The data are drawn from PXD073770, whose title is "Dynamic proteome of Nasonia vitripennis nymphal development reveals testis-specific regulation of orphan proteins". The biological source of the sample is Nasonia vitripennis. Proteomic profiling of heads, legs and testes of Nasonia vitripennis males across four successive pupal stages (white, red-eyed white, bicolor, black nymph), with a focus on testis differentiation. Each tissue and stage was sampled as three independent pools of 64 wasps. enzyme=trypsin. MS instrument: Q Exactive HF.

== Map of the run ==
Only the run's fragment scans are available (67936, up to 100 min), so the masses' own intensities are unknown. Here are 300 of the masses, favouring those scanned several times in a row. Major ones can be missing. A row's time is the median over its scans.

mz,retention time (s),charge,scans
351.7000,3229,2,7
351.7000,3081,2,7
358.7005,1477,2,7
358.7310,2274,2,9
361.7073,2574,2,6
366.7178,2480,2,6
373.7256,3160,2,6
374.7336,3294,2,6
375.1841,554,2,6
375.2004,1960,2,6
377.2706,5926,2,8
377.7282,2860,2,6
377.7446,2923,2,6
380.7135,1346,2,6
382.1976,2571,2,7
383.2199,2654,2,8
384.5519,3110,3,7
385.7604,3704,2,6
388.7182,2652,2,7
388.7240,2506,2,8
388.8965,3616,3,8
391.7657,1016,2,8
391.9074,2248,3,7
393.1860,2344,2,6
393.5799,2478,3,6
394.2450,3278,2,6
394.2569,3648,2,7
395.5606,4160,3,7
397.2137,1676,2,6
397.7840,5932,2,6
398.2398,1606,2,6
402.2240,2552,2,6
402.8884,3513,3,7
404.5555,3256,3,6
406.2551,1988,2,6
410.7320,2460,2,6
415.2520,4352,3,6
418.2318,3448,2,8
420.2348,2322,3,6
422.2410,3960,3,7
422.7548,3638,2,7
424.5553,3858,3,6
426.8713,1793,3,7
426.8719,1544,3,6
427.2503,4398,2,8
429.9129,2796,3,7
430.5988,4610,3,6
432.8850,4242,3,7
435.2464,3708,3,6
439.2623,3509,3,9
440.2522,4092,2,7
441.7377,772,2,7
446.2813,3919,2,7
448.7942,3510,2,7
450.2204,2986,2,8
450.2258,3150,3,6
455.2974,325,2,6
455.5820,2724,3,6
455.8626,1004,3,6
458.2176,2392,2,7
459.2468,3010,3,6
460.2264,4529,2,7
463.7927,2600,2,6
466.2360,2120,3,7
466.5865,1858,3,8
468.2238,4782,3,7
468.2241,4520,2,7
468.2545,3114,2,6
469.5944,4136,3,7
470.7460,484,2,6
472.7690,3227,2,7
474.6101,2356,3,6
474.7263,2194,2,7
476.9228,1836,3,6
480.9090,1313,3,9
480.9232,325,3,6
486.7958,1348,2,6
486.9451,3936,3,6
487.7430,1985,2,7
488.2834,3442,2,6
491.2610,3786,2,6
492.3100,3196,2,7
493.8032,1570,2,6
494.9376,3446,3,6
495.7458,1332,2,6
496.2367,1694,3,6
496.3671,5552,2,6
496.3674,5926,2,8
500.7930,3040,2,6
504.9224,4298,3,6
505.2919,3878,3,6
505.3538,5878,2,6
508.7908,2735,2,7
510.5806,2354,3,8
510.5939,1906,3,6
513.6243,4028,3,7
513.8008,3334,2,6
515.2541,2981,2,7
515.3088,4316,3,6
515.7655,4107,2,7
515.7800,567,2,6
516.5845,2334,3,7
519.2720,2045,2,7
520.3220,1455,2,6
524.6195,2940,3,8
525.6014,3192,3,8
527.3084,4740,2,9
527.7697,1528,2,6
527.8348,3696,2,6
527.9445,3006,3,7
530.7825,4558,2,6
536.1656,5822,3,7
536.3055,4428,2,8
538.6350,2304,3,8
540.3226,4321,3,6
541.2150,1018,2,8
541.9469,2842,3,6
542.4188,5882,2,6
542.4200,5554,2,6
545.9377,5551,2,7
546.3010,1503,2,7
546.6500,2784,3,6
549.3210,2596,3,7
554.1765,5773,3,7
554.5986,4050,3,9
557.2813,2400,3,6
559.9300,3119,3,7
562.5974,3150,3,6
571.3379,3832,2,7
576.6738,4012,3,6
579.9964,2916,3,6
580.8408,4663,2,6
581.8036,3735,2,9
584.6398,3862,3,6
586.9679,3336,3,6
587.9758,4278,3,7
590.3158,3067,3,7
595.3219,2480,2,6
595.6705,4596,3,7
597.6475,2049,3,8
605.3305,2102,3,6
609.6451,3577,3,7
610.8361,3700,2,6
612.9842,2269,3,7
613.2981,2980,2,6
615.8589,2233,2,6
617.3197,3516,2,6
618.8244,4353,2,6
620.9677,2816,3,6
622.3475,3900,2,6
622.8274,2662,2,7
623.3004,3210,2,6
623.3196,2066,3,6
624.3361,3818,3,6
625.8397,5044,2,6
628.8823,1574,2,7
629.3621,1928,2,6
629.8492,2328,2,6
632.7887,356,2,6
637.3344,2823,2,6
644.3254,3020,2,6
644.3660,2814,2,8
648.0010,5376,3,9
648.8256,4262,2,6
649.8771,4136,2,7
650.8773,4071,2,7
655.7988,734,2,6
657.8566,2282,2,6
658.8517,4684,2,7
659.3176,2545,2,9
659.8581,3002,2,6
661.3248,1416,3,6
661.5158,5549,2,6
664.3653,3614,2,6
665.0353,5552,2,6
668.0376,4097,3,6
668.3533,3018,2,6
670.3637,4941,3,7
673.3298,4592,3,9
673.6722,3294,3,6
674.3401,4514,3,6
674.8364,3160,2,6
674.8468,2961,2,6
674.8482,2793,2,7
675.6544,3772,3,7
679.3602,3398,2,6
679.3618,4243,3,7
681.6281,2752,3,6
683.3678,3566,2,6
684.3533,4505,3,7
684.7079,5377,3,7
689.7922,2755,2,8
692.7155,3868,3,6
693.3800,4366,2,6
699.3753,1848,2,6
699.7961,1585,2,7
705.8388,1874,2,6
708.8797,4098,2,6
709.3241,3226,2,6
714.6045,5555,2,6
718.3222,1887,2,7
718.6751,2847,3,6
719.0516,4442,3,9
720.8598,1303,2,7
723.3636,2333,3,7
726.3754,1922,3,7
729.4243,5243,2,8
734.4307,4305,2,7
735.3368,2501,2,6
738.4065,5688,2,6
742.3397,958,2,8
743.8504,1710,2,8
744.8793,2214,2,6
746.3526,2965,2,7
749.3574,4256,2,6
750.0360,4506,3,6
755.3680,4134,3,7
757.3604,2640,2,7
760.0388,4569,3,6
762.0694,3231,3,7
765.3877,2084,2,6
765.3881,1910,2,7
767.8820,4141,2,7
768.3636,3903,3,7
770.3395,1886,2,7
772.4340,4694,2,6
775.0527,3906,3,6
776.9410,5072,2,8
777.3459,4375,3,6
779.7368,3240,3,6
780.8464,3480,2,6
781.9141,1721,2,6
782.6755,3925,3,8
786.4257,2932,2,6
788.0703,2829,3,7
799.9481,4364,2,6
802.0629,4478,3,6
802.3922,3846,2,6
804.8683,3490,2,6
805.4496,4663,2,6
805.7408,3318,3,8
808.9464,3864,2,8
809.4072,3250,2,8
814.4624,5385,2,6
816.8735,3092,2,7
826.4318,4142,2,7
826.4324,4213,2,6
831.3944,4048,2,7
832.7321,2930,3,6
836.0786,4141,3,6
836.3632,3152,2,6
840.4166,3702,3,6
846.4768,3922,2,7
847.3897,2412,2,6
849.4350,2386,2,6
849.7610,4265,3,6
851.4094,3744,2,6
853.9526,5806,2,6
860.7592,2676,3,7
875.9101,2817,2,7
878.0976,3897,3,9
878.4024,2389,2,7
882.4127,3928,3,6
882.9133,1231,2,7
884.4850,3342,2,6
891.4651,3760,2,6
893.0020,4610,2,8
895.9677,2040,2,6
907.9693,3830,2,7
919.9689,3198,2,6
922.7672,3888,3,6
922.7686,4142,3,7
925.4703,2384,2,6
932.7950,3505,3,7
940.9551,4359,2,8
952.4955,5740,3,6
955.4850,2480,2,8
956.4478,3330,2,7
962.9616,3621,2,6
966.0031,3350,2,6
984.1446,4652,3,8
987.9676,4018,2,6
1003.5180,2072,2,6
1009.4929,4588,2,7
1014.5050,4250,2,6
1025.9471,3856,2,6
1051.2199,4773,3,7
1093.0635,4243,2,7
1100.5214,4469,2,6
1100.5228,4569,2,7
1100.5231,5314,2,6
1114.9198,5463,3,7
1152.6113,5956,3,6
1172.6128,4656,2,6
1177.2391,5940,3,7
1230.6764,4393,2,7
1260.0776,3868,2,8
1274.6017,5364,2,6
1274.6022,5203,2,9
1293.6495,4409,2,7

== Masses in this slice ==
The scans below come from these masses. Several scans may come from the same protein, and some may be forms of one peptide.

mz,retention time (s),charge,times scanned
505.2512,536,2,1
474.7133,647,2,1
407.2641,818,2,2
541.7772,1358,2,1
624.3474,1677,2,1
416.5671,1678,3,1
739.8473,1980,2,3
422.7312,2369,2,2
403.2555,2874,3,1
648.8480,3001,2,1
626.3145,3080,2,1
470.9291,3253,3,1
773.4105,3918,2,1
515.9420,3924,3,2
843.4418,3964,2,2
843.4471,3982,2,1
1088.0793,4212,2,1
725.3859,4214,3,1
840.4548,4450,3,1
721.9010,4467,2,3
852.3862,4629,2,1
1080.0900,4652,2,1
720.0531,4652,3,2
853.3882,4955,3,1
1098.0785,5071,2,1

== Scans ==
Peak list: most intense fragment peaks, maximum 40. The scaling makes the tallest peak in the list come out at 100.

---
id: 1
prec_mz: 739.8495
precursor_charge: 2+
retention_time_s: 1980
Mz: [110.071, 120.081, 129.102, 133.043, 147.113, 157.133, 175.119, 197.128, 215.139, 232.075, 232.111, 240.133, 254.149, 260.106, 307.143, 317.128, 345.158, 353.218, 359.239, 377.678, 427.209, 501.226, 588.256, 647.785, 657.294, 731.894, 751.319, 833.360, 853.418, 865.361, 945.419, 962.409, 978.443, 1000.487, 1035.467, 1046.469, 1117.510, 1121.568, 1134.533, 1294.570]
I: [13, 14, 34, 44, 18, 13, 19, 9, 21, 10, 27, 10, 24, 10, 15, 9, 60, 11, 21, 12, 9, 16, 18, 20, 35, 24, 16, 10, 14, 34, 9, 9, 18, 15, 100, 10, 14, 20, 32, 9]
Top candidate: LAC[Carbamidomethyl]VGLNYSGHC[Carbamidomethyl]K - confident, 99%
Marked peaks:
147.11	y1
307.14	y2
501.23	y4
588.26	y5
751.32	y6
865.36	y7
978.44	y8
1035.47	y9
1134.53	y10
1294.57	y11
647.79	y11++
345.16	b3
129.10	y1-H2O
1117.51	y10-NH3
157.13	a2
232.08	internal AC[Carbamidomethyl]
232.11	internal C[Carbamidomethyl]V-CO
260.11	internal C[Carbamidomethyl]V
317.13	internal C[Carbamidomethyl]VG
110.07	H immonium
133.04	C(cam) immonium
Probable second peptide in the scan: DRPSSNPVFVATNC[Carbamidomethyl]SNVSHK, charge 3, m/z 739.36; its peaks: b6 657.29, b8 853.42, y8 945.42, b9 1000.49, y9 1046.47

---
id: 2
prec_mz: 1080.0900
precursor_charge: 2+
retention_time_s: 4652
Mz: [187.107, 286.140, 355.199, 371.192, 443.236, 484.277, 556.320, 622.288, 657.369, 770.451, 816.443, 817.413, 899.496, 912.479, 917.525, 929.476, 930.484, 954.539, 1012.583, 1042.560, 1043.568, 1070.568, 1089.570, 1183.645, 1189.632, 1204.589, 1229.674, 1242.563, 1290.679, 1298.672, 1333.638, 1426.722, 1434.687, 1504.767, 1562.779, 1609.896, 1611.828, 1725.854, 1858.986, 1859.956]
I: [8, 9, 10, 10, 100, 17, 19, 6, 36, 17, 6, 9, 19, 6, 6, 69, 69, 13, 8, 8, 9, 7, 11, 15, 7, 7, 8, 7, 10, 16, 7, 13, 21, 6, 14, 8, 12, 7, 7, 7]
Top candidate: SVIPEKDVTFLPPITQMDK isolated at M+1 - fairly confident, 90%
Marked peaks:
622.29	y5
929.48	y8
1042.56	y9
1189.63	y10
1290.68	y11
1504.77	y13
1858.99	y16
187.11	b2
1229.67	b11
1070.57	prec-H2O++
355.20	internal PEK
930.48	y8 13C
1043.57	y9 13C

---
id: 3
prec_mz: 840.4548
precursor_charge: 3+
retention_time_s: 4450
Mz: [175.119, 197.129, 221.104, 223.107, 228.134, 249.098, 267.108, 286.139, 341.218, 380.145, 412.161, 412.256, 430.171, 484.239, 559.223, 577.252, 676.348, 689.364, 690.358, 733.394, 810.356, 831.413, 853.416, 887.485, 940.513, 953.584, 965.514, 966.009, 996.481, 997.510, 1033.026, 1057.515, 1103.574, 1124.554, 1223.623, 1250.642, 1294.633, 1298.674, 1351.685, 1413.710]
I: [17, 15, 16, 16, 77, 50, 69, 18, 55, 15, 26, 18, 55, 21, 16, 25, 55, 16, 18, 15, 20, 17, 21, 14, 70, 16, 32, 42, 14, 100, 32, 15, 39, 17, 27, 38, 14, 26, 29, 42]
Top candidate: no peptide assigned
Some peaks fit a peptide that may have been co-isolated: EHYFYPLFVSYSK, charge 2, m/z 840.41; its peaks: b2 267.11, b3 430.17, y4 484.24, y8 940.51, y9 1103.57, y10 1250.64, y11 1413.71

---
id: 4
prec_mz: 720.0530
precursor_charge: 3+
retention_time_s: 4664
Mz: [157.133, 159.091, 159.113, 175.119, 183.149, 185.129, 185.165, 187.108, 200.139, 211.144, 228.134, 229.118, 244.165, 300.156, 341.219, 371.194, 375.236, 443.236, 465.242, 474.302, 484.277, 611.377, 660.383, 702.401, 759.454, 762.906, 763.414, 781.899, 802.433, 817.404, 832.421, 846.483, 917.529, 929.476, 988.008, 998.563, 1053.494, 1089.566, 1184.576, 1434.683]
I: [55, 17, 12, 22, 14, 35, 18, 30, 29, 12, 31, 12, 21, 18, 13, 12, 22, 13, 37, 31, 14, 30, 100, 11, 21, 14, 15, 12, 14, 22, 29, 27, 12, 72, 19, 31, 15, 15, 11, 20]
Top candidate: SVIPEKDVTFLPPITQMDK - tentative, 60% or another sequence or form - tentative, 40%
Marked peaks:
832.42	y7
929.48	y8
465.24	y8++
187.11	b2
159.11	a2
Probable second peptide in the scan: AIIDAIKTEDGDASVWVVTR, charge 3, m/z 720.39; its peaks: y1 175.12, b2 185.13, y3 375.24, y4 474.30, b5 484.28, y5 660.38, y6 759.45, y7 846.48, y10 1089.57, y13 1434.68

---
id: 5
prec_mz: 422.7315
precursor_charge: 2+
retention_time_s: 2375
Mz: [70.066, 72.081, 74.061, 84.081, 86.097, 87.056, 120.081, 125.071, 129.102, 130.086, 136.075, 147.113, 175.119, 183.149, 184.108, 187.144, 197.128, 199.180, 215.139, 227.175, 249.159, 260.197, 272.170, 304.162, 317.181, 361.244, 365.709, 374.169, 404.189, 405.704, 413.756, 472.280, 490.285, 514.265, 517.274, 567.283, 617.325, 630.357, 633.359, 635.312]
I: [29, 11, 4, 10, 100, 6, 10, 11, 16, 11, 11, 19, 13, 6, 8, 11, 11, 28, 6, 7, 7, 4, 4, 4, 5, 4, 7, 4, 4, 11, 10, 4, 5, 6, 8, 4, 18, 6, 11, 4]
Top candidate: NPPEFLK - fairly confident, 95%
Marked peaks:
147.11	y1
260.20	y2
633.36	y5
317.18	y5++
365.71	y6++
129.10	y1-H2O
130.09	y1-NH3
87.06	a1
184.11	a2
374.17	internal PEF
70.07	P immonium
84.08	K-NH3 immonium
86.10	L/I immonium
120.08	F immonium

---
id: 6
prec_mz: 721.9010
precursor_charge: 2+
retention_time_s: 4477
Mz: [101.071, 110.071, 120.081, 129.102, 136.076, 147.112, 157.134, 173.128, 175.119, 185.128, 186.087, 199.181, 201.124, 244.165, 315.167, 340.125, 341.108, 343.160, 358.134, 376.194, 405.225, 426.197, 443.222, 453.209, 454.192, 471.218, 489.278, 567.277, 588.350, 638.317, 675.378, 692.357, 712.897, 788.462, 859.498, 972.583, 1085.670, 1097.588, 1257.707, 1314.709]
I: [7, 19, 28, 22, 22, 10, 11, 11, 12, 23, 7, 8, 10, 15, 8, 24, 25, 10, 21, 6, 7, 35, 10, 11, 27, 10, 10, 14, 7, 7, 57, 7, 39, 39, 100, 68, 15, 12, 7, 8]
Top candidate: QGGDIIAISVLNSR - confident, 99%
Marked peaks:
175.12	y1
376.19	y3
489.28	y4
588.35	y5
675.38	y6
788.46	y7
859.50	y8
972.58	y9
1085.67	y10
1257.71	y12
186.09	b2
358.13	b4
471.22	b5
340.13	b4-H2O
341.11	b4-NH3
453.21	b5-H2O
454.19	b5-NH3
567.28	b6-NH3
638.32	b7-NH3
101.07	a1
443.22	a5
712.90	prec-H2O++
157.13	internal IA-CO
173.13	internal IS-CO
185.13	internal IA
201.12	internal IS
315.17	internal LNS
343.16	internal GGDI

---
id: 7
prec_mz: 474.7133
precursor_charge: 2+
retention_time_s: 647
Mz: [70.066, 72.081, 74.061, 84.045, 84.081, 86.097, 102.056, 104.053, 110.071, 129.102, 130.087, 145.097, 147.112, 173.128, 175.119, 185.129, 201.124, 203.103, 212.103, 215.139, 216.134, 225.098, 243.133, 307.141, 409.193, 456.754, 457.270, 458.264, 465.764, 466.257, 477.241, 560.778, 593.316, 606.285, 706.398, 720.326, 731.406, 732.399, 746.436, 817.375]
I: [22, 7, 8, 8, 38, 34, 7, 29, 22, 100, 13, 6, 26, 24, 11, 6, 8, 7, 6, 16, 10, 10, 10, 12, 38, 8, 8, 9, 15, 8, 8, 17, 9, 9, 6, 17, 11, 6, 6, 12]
Top candidate: MPNETNSR - confident, 99%
Marked peaks:
175.12	y1
477.24	y4
606.29	y5
720.33	y6
817.38	y7
409.19	y7++
70.07	P immonium
74.06	T immonium
84.05	E-H2O immonium
102.06	E immonium
104.05	M immonium

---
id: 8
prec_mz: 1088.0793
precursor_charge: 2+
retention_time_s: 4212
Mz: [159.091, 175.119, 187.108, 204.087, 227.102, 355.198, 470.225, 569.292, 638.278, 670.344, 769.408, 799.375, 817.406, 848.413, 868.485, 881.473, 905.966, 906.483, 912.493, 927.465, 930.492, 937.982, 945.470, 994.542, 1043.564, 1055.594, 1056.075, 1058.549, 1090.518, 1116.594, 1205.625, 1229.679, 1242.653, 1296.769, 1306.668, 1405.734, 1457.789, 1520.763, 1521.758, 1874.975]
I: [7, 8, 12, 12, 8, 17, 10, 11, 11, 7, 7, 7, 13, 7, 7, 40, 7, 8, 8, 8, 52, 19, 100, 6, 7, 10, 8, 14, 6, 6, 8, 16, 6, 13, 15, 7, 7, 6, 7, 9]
Top candidate: SVIPEKDVTFLPPITQM[Oxidation]DK isolated at M+1 - confident, 99%
Marked peaks:
638.28	y5
848.41	y7
945.47	y8
1058.55	y9
1205.63	y10
1306.67	y11
1405.73	y12
1520.76	y13
1874.98	y16
937.98	y16++
187.11	b2
769.41	b7
868.49	b8
1116.59	b10
1229.68	b11
881.47	y8-CH4SO
927.47	y8-H2O
227.10	internal PE
355.20	internal PEK
470.23	internal PEKD
569.29	internal PEKDV
670.34	internal PEKDVT
1521.76	y13 13C

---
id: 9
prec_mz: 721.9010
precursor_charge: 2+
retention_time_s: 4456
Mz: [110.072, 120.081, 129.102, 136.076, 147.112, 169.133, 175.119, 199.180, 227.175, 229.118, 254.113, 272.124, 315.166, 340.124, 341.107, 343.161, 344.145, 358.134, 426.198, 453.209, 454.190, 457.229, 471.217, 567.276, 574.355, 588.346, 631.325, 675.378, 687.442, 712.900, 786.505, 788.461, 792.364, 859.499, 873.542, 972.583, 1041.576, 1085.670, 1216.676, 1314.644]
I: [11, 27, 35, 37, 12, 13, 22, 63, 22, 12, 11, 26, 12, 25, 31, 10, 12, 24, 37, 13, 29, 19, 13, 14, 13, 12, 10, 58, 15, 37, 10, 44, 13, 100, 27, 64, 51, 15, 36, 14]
Same precursor as scan 6 and at about the same time. The peaks in common include scan 6's b5, y1, y5, y6, y7, y8, y9 and y10.
Top candidate: QGGDIIAISVLNSR - confident, 99%
Marked peaks:
175.12	y1
588.35	y5
675.38	y6
788.46	y7
859.50	y8
972.58	y9
1085.67	y10
358.13	b4
471.22	b5
340.12	b4-H2O
341.11	b4-NH3
453.21	b5-H2O
454.19	b5-NH3
567.28	b6-NH3
712.90	prec-H2O++
199.18	internal II-CO
227.18	internal II
229.12	internal DI
315.17	internal LNS
343.16	internal GGDI

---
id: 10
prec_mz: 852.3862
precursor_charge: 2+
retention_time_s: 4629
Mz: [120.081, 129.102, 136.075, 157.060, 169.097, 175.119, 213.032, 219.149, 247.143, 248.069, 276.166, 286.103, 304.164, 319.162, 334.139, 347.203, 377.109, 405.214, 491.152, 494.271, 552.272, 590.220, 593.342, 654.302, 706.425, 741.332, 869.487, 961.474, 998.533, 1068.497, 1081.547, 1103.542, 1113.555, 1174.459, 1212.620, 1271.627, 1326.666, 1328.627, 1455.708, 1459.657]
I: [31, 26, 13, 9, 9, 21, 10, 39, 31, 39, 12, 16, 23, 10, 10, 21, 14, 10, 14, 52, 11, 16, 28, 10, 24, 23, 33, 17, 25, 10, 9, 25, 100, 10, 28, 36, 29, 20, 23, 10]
Top candidate: none found

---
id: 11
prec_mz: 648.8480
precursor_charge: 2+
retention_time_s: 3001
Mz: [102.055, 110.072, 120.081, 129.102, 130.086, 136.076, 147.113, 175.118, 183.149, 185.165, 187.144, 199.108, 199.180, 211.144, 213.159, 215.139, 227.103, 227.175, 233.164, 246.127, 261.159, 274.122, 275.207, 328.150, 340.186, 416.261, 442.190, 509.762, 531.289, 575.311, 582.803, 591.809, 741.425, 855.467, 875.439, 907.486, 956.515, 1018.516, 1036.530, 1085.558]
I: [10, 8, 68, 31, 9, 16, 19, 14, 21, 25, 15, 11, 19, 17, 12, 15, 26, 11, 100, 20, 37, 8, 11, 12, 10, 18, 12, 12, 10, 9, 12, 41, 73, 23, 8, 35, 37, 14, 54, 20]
Top candidate: FLEGGEEFLKK - fairly confident, 95%
Marked peaks:
147.11	y1
275.21	y2
907.49	y8
1036.53	y9
575.31	y10++
261.16	b2
129.10	y1-H2O
130.09	y1-NH3
1018.52	y9-H2O
509.76	y9-H2O++
233.16	a2
102.06	E immonium
120.08	F immonium
Probable second peptide in the scan: LPETNPIDIQR, charge 2, m/z 648.35; its peaks: y1 175.12, b2 211.14, b3 340.19, y3 416.26, y4 531.29, y6 741.43, y7 855.47, y8 956.52, y9 1085.56

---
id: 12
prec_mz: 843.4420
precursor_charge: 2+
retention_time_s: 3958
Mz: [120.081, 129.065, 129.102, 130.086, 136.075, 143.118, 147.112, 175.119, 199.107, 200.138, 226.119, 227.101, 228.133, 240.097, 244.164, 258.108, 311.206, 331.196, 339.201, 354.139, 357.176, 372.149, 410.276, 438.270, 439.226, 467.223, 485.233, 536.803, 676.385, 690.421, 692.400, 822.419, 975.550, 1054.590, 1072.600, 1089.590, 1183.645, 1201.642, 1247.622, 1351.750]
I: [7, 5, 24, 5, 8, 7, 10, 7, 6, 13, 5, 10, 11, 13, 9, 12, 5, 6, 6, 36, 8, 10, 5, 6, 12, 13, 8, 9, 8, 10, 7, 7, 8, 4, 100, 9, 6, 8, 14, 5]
Top candidate: EQNLEPPSTPVIFSK - confident, 99%
Marked peaks:
147.11	y1
690.42	y6
975.55	y9
1072.60	y10
536.80	y10++
1201.64	y11
258.11	b2
372.15	b3
485.23	b4
129.10	y1-H2O
130.09	y1-NH3
1054.59	y10-H2O
240.10	b2-H2O
354.14	b3-H2O
467.22	b4-H2O
199.11	internal TP
200.14	internal NL-CO
227.10	internal EP
228.13	internal NL
357.18	internal NLE
120.08	F immonium

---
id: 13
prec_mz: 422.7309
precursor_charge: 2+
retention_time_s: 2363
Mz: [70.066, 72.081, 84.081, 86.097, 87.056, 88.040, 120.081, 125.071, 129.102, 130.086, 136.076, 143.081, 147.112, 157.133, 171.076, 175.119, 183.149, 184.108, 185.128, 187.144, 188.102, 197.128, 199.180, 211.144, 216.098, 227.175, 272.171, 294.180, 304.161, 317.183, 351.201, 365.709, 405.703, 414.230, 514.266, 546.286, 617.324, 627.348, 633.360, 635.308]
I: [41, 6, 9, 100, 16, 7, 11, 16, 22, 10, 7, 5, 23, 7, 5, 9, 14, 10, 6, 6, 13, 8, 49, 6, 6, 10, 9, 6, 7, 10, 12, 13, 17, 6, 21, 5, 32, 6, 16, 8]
Same precursor as scan 5 and at about the same time. Recurring here: that scan's y1, y5, y5++ and y6++.
Top candidate: NPPEFLK - fairly confident, 95%
Marked peaks:
147.11	y1
633.36	y5
317.18	y5++
365.71	y6++
129.10	y1-H2O
130.09	y1-NH3
87.06	a1
184.11	a2
70.07	P immonium
84.08	K-NH3 immonium
86.10	L/I immonium
120.08	F immonium

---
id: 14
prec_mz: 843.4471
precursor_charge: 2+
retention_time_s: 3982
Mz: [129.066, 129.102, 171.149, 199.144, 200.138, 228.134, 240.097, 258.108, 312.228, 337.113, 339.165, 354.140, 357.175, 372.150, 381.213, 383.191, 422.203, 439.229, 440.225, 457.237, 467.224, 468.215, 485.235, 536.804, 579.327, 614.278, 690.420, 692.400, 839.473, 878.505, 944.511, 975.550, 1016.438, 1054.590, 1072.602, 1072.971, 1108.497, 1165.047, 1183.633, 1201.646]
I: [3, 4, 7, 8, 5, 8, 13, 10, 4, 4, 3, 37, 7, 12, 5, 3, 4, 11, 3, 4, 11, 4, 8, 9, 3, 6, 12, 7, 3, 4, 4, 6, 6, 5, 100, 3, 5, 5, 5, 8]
Same precursor as scan 12 and at about the same time. Recurring here: scan 12's b2, b3, b4, y6, y9, y10, y10++ and y11.
Top candidate: EQNLEPPSTPVIFSK - fairly confident, 90%
Marked peaks:
381.21	y3
690.42	y6
878.51	y8
975.55	y9
1072.60	y10
536.80	y10++
1201.65	y11
258.11	b2
372.15	b3
485.24	b4
614.28	b5
129.10	y1-H2O
1054.59	y10-H2O
1183.63	y11-H2O
240.10	b2-H2O
354.14	b3-H2O
467.22	b4-H2O
457.24	a4
200.14	internal NL-CO
228.13	internal NL
339.17	internal NLE-H2O
357.18	internal NLE
383.19	internal PPST

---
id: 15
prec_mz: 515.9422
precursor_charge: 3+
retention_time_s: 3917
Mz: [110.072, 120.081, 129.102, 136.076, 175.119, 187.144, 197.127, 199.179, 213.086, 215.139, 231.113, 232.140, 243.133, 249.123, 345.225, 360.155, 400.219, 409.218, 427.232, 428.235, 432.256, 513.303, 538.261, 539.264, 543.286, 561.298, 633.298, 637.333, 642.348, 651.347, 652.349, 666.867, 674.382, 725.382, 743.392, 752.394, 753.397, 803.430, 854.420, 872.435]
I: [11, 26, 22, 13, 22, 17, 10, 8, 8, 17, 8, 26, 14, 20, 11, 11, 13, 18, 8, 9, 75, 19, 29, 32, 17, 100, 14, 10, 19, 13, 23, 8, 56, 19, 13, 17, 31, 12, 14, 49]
Top candidate: KGDVLETEIESLGR - confident, 99%
Marked peaks:
175.12	y1
232.14	y2
345.23	y3
432.26	y4
561.30	y5
674.38	y6
803.43	y7
400.22	b4
513.30	b5
642.35	b6
743.39	b7
872.44	b8
543.29	y5-H2O
725.38	b7-H2O
854.42	b8-H2O
215.14	internal LE-CO
243.13	internal LE
Probable second peptide in the scan: EFTLEFSR, charge 2, m/z 514.76; its peaks: y3 409.22, y4 538.26, y5 651.35, y6 752.39

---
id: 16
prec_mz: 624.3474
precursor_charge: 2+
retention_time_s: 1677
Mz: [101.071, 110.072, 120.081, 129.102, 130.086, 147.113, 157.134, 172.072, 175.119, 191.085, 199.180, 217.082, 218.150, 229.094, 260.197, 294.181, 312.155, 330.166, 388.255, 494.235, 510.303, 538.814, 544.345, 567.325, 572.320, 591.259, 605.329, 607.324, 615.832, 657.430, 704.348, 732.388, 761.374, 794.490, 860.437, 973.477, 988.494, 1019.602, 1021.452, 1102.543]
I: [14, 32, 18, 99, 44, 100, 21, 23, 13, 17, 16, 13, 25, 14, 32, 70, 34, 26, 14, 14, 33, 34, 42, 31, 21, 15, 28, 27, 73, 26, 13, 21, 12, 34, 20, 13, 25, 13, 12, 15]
Top candidate: NGGPQHLGVQLK - confident, 99%
Marked peaks:
147.11	y1
260.20	y2
388.26	y3
544.35	y5
657.43	y6
794.49	y7
1019.60	y9
510.30	y9++
538.81	y10++
567.33	y11++
172.07	b2
229.09	b3
591.26	b6
704.35	b7
761.37	b8
860.44	b9
988.49	b10
129.10	y1-H2O
130.09	y1-NH3
615.83	prec-NH3++
101.07	Q immonium
110.07	H immonium

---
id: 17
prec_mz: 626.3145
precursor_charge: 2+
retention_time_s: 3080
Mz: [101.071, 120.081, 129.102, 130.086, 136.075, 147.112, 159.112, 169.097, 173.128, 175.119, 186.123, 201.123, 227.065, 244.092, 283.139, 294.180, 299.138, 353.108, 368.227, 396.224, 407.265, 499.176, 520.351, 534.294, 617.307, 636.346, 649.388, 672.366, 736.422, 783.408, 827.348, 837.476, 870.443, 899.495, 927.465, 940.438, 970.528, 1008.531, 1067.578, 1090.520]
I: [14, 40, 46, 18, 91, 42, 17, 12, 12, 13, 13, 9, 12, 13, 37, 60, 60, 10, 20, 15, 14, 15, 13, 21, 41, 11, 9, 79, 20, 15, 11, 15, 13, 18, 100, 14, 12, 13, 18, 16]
Top candidate: QDGNTSELIFK - confident, 99%
Marked peaks:
147.11	y1
294.18	y2
407.27	y3
520.35	y4
649.39	y5
736.42	y6
837.48	y7
1008.53	y9
244.09	b2
129.10	y1-H2O
130.09	y1-NH3
227.07	b2-NH3
499.18	b5-NH3
827.35	b8-H2O
940.44	b9-H2O
101.07	a1
617.31	prec-H2O++
120.08	F immonium
Probable second peptide in the scan: YYGSFQYVAR, charge 2, m/z 627.30; its peaks: y1 175.12, y5 636.35, y6 783.41, y7 870.44, y8 927.47

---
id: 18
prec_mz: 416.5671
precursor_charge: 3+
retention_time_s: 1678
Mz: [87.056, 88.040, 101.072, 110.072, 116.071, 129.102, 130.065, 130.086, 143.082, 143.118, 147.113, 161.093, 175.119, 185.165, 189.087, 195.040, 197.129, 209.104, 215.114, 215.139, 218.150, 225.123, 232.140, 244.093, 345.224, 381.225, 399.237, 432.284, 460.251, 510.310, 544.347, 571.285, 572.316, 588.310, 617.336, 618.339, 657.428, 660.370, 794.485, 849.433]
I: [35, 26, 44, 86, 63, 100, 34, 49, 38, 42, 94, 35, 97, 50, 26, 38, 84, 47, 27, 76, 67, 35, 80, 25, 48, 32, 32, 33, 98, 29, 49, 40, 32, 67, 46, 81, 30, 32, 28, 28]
Same neutral mass as scan 16, at another charge and at about the same time. Shared peaks include that scan's y1, y5, y6, y7 and y9++.
Top candidate: NGGPQHLGVQLK - fairly confident, 90%
Marked peaks:
147.11	y1
544.35	y5
657.43	y6
794.49	y7
510.31	y9++
129.10	y1-H2O
130.09	y1-NH3
87.06	a1
101.07	Q immonium
110.07	H immonium

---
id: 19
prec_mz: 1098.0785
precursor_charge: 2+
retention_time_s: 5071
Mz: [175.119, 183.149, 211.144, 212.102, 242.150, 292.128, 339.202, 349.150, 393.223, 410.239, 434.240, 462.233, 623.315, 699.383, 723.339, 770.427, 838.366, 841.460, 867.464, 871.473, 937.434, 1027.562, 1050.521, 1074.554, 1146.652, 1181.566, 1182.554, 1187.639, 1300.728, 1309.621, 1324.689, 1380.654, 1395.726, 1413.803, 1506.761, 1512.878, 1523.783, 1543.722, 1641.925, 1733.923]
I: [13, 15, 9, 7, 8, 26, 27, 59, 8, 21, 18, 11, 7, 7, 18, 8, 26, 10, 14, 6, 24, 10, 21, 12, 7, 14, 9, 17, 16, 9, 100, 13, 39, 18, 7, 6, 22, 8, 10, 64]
Top candidate: YQGLPIQAPAESVAAFYTLR - confident, 99%
Marked peaks:
175.12	y1
699.38	y5
770.43	y6
841.46	y7
1027.56	y9
1324.69	y12
1395.73	y13
1523.78	y14
1733.92	y16
867.46	y16++
292.13	b2
349.15	b3
462.23	b4
871.47	b8
1506.76	y14-NH3
434.24	a4
183.15	internal LP-CO
211.14	internal LP
242.15	internal IQ
339.20	internal PIQ
410.24	internal PIQA

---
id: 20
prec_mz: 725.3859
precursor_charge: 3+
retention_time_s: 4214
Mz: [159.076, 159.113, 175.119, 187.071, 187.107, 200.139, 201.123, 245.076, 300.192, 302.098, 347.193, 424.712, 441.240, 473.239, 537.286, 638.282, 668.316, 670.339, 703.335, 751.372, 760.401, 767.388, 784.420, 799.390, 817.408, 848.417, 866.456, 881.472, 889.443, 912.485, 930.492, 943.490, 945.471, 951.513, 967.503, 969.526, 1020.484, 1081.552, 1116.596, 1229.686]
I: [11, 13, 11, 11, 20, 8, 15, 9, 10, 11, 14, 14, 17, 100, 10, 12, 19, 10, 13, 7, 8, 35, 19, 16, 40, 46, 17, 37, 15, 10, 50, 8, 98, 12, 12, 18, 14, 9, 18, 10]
Top candidate: SVIPEKDVTFLPPITQM[Oxidation]DK - confident, 99%
Marked peaks:
638.28	y5
751.37	y6
848.42	y7
424.71	y7++
945.47	y8
473.24	y8++
187.11	b2
300.19	b3
969.53	b9
1116.60	b10
1229.69	b11
784.42	y7-CH4SO
881.47	y8-CH4SO
441.24	y8-CH4SO++
951.51	b9-H2O
159.11	a2
201.12	internal VT
670.34	internal PEKDVT
Probable second peptide in the scan: FGYNTVVMGASFR, charge 2, m/z 724.85; its peaks: y1 175.12, y6 668.32, y7 767.39, y8 866.46, y9 967.50, y10 1081.55

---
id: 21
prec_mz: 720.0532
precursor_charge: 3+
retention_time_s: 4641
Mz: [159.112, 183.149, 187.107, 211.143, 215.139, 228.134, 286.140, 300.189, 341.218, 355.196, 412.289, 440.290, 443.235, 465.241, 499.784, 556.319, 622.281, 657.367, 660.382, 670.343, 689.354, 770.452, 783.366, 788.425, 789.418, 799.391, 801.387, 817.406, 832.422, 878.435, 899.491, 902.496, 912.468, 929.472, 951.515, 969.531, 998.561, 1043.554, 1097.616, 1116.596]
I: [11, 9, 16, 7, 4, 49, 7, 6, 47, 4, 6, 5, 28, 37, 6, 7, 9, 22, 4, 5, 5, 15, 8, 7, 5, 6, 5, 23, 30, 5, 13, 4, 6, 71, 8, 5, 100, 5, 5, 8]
Compared with scan 20, this peptide measures about 16.00 Da lighter. The peaks in common include scan 20's b2, b3, b9 and b10. Shifted by that mass, divided by the ion's charge: scan 20's y5 to 622.28, y7 to 832.42, y8 to 929.47, y8++ to 465.24.
Top candidate: SVIPEKDVTFLPPITQMDK - fairly confident, 90%
Marked peaks:
622.28	y5
832.42	y7
929.47	y8
465.24	y8++
187.11	b2
300.19	b3
969.53	b9
1116.60	b10
951.52	b9-H2O
159.11	a2
355.20	internal PEK
670.34	internal PEKDVT

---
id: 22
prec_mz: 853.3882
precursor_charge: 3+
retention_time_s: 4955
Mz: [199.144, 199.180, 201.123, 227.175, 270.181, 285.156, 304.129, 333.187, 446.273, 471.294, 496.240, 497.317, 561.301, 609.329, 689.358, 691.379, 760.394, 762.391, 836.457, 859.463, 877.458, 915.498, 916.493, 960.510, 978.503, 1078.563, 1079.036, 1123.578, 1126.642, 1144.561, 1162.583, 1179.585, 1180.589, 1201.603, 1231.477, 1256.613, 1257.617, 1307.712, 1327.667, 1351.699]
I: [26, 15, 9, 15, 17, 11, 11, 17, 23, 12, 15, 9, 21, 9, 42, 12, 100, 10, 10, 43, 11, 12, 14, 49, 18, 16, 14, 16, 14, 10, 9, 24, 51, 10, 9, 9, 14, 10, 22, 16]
Top candidate: GLNNDEAEDC[Carbamidomethyl]IFGYTVAQDLSAR - confident, 99%
Marked peaks:
333.19	y3
446.27	y4
561.30	y5
689.36	y6
760.39	y7
859.46	y8
960.51	y9
1123.58	y10
1180.59	y11
1327.67	y12
285.16	b3
1231.48	b11
1162.58	y11-H2O
201.12	internal TV
Probable second peptide in the scan: VVAMSSSGRDPIVSDFANLLYEGK, charge 3, m/z 852.43; its peaks: b2 199.14, b3 270.18, y4 496.24, y5 609.33, y7 836.46, y11 1256.61

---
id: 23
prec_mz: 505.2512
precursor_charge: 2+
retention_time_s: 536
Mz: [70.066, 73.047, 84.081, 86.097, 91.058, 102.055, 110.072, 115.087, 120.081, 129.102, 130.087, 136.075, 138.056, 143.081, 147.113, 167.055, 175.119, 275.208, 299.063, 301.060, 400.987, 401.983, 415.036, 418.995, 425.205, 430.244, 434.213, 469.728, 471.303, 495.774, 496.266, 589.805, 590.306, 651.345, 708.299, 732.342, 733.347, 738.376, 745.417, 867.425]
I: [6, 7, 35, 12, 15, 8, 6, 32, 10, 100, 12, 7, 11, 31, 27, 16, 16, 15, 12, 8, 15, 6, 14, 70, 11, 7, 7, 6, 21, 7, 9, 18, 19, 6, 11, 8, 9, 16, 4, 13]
Top candidate: AAESFNDKK - confident, 99%
Marked peaks:
147.11	y1
275.21	y2
651.35	y5
738.38	y6
867.43	y7
434.21	y7++
469.73	y8++
143.08	b2
129.10	y1-H2O
130.09	y1-NH3
425.21	y7-H2O++
115.09	a2
84.08	K-NH3 immonium
102.06	E immonium
120.08	F immonium

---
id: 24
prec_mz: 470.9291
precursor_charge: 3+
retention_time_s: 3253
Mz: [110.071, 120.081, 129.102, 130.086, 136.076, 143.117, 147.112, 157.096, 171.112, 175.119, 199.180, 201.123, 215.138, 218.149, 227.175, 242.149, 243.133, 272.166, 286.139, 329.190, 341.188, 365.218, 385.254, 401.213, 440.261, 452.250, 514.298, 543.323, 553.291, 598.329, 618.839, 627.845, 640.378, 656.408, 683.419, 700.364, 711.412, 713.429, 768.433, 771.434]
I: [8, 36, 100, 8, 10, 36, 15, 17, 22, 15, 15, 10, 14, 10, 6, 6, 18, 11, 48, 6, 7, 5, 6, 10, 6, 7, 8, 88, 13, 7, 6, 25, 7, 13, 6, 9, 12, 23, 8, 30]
Top candidate: GVTRPSLFTSFAK - confident, 99%
Marked peaks:
147.11	y1
218.15	y2
365.22	y3
452.25	y4
553.29	y5
700.36	y6
627.85	y11++
157.10	b2
598.33	b6
711.41	b7
130.09	y1-NH3
201.12	y2-NH3
618.84	y11-H2O++
129.10	a2
683.42	a7
120.08	F immonium

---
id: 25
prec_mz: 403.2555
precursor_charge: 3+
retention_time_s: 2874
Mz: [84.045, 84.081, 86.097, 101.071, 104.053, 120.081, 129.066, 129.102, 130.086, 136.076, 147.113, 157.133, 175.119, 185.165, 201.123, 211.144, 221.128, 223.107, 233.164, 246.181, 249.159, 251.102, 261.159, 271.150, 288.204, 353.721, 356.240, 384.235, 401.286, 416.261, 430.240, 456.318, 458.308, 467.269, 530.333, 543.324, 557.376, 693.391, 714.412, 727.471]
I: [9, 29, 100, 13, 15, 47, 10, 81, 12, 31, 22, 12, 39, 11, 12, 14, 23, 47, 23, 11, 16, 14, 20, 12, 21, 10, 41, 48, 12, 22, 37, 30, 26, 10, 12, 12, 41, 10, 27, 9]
Top candidate: RGGIPGTLPLVK - confident, 99%
Marked peaks:
147.11	y1
246.18	y2
456.32	y4
727.47	y7
271.15	b3
384.24	b4
129.10	y1-H2O
130.09	y1-NH3
356.24	a4
84.08	K-NH3 immonium
86.10	L/I immonium

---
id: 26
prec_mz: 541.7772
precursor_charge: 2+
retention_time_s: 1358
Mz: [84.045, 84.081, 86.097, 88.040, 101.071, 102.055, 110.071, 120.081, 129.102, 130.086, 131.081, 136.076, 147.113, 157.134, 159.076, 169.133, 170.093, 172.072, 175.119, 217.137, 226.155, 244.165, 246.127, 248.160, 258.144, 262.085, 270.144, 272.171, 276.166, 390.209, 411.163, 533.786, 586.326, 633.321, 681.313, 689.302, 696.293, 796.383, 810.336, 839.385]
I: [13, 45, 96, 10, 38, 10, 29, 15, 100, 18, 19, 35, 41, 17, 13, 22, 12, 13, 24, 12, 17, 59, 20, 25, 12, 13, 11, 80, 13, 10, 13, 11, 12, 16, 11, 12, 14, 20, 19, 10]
Top candidate: SAHDILSDPK - fairly confident, 90%
Marked peaks:
147.11	y1
244.17	y2
159.08	b2
411.16	b4
839.39	b8
129.10	y1-H2O
130.09	y1-NH3
226.16	y2-H2O
131.08	a2
84.08	K-NH3 immonium
86.10	L/I immonium
88.04	D immonium
110.07	H immonium

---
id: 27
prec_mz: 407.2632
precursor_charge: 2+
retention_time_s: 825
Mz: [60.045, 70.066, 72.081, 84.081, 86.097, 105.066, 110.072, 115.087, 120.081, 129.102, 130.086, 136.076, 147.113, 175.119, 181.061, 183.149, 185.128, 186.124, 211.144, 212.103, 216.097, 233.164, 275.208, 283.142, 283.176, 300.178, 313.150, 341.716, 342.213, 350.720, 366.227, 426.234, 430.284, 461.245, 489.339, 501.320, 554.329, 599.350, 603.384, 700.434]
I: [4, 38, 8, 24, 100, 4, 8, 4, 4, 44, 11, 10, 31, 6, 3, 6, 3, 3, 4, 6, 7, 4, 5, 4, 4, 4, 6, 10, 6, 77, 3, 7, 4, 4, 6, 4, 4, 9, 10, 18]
Top candidate: IPNTLKK - confident, 99%
Marked peaks:
147.11	y1
275.21	y2
489.34	y4
603.38	y5
700.43	y6
350.72	y6++
211.14	b2
426.23	b4
129.10	y1-H2O
130.09	y1-NH3
341.72	y6-H2O++
183.15	a2
212.10	internal PN
216.10	internal NT
313.15	internal PNT
554.33	internal PNTLK
70.07	P immonium
84.08	K-NH3 immonium
86.10	L/I immonium

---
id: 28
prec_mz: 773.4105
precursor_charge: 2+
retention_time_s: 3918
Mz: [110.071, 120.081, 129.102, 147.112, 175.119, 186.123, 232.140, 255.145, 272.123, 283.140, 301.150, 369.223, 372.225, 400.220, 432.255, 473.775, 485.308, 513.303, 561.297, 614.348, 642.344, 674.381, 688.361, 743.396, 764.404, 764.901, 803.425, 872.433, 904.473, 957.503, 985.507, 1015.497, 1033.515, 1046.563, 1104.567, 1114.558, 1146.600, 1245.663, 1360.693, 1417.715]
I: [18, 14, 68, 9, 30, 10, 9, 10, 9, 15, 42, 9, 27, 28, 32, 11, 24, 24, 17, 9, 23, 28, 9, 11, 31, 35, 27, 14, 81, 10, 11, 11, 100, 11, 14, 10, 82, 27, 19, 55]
Same neutral mass as scan 15, at another charge and at about the same time. Shared peaks include scan 15's b7, b8, y1, y2, y4, y5, y6 and y7.
Top candidate: KGDVLETEIESLGR - confident, 99%
Marked peaks:
175.12	y1
232.14	y2
432.26	y4
561.30	y5
674.38	y6
803.43	y7
904.47	y8
1033.52	y9
1146.60	y10
1245.66	y11
1360.69	y12
1417.72	y13
186.12	b2
301.15	b3
400.22	b4
513.30	b5
642.34	b6
743.40	b7
872.43	b8
1114.56	b10
1015.50	y9-H2O
283.14	b3-H2O
372.23	a4
485.31	a5
614.35	a6
764.40	prec-H2O++
764.90	prec-NH3++
272.12	internal GDV

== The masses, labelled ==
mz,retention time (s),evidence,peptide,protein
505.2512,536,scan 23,AAESFNDKK,Nuclear pore protein (A0A7M7G7Q7)
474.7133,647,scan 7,MPNETNSR,Nuclear pore protein (A0A7M7G7Q7)
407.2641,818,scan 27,IPNTLKK,Fumarylacetoacetase-like C-terminal domain-containing protein (A0A7M7LK11)
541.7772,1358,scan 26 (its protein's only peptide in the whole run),SAHDILSDPK,Spliceosome-associated protein CWC27 homolog (A0A7M7T9Y1) (rests on one peptide)
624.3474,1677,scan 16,NGGPQHLGVQLK,Fumarylacetoacetase-like C-terminal domain-containing protein (A0A7M7LK11)
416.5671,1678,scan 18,NGGPQHLGVQLK,Fumarylacetoacetase-like C-terminal domain-containing protein (A0A7M7LK11)
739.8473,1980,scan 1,LAC[Carbamidomethyl]VGLNYSGHC[Carbamidomethyl]K,Fumarylacetoacetase-like C-terminal domain-containing protein (A0A7M7LK11)
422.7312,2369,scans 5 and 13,NPPEFLK,Fumarylacetoacetase-like C-terminal domain-containing protein (A0A7M7LK11)
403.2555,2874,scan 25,RGGIPGTLPLVK,Nuclear pore protein (A0A7M7G7Q7)
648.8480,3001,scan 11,FLEGGEEFLKK,Fumarylacetoacetase-like C-terminal domain-containing protein (A0A7M7LK11)
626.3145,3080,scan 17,QDGNTSELIFK,Fumarylacetoacetase-like C-terminal domain-containing protein (A0A7M7LK11)
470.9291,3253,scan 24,GVTRPSLFTSFAK,Nuclear pore protein (A0A7M7G7Q7)
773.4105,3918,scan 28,KGDVLETEIESLGR,Fumarylacetoacetase-like C-terminal domain-containing protein (A0A7M7LK11)
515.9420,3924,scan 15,KGDVLETEIESLGR,Fumarylacetoacetase-like C-terminal domain-containing protein (A0A7M7LK11)
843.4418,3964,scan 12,EQNLEPPSTPVIFSK,Fumarylacetoacetase-like C-terminal domain-containing protein (A0A7M7LK11)
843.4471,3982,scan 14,EQNLEPPSTPVIFSK,Fumarylacetoacetase-like C-terminal domain-containing protein (A0A7M7LK11)
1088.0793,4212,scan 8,SVIPEKDVTFLPPITQM[Oxidation]DK isolated at M+1,Fumarylacetoacetase-like C-terminal domain-containing protein (A0A7M7LK11)
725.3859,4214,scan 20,SVIPEKDVTFLPPITQM[Oxidation]DK,Fumarylacetoacetase-like C-terminal domain-containing protein (A0A7M7LK11)
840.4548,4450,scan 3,not assigned,-
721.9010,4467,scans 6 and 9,QGGDIIAISVLNSR,Fumarylacetoacetase-like C-terminal domain-containing protein (A0A7M7LK11)
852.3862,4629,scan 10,not assigned,-
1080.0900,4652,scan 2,SVIPEKDVTFLPPITQMDK isolated at M+1,Fumarylacetoacetase-like C-terminal domain-containing protein (A0A7M7LK11)
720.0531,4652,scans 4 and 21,SVIPEKDVTFLPPITQMDK,Fumarylacetoacetase-like C-terminal domain-containing protein (A0A7M7LK11)
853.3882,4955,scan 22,GLNNDEAEDC[Carbamidomethyl]IFGYTVAQDLSAR,Fumarylacetoacetase-like C-terminal domain-containing protein (A0A7M7LK11)
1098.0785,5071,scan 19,YQGLPIQAPAESVAAFYTLR,Nuclear pore protein (A0A7M7G7Q7)

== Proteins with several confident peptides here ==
- Scans 1, 2, 5, 6, 8, 9, 11, 12, 13, 14, 15, 16, 17, 18, 20, 21, 22, 27 and 28: 11 peptides of Fumarylacetoacetase-like C-terminal domain-containing protein (A0A7M7LK11). These scans cover residues 48-91, 101-147, 184-206, 258-268 and 301-321 of its 327 residues. Scan 4 may belong here too.
- Scans 7, 19, 23, 24 and 25: 5 peptides of Nuclear pore protein (100123536, A0A7M7G7Q7). These scans cover residues 194-215, 279-290, 668-687 and 793-800 of its 809 residues.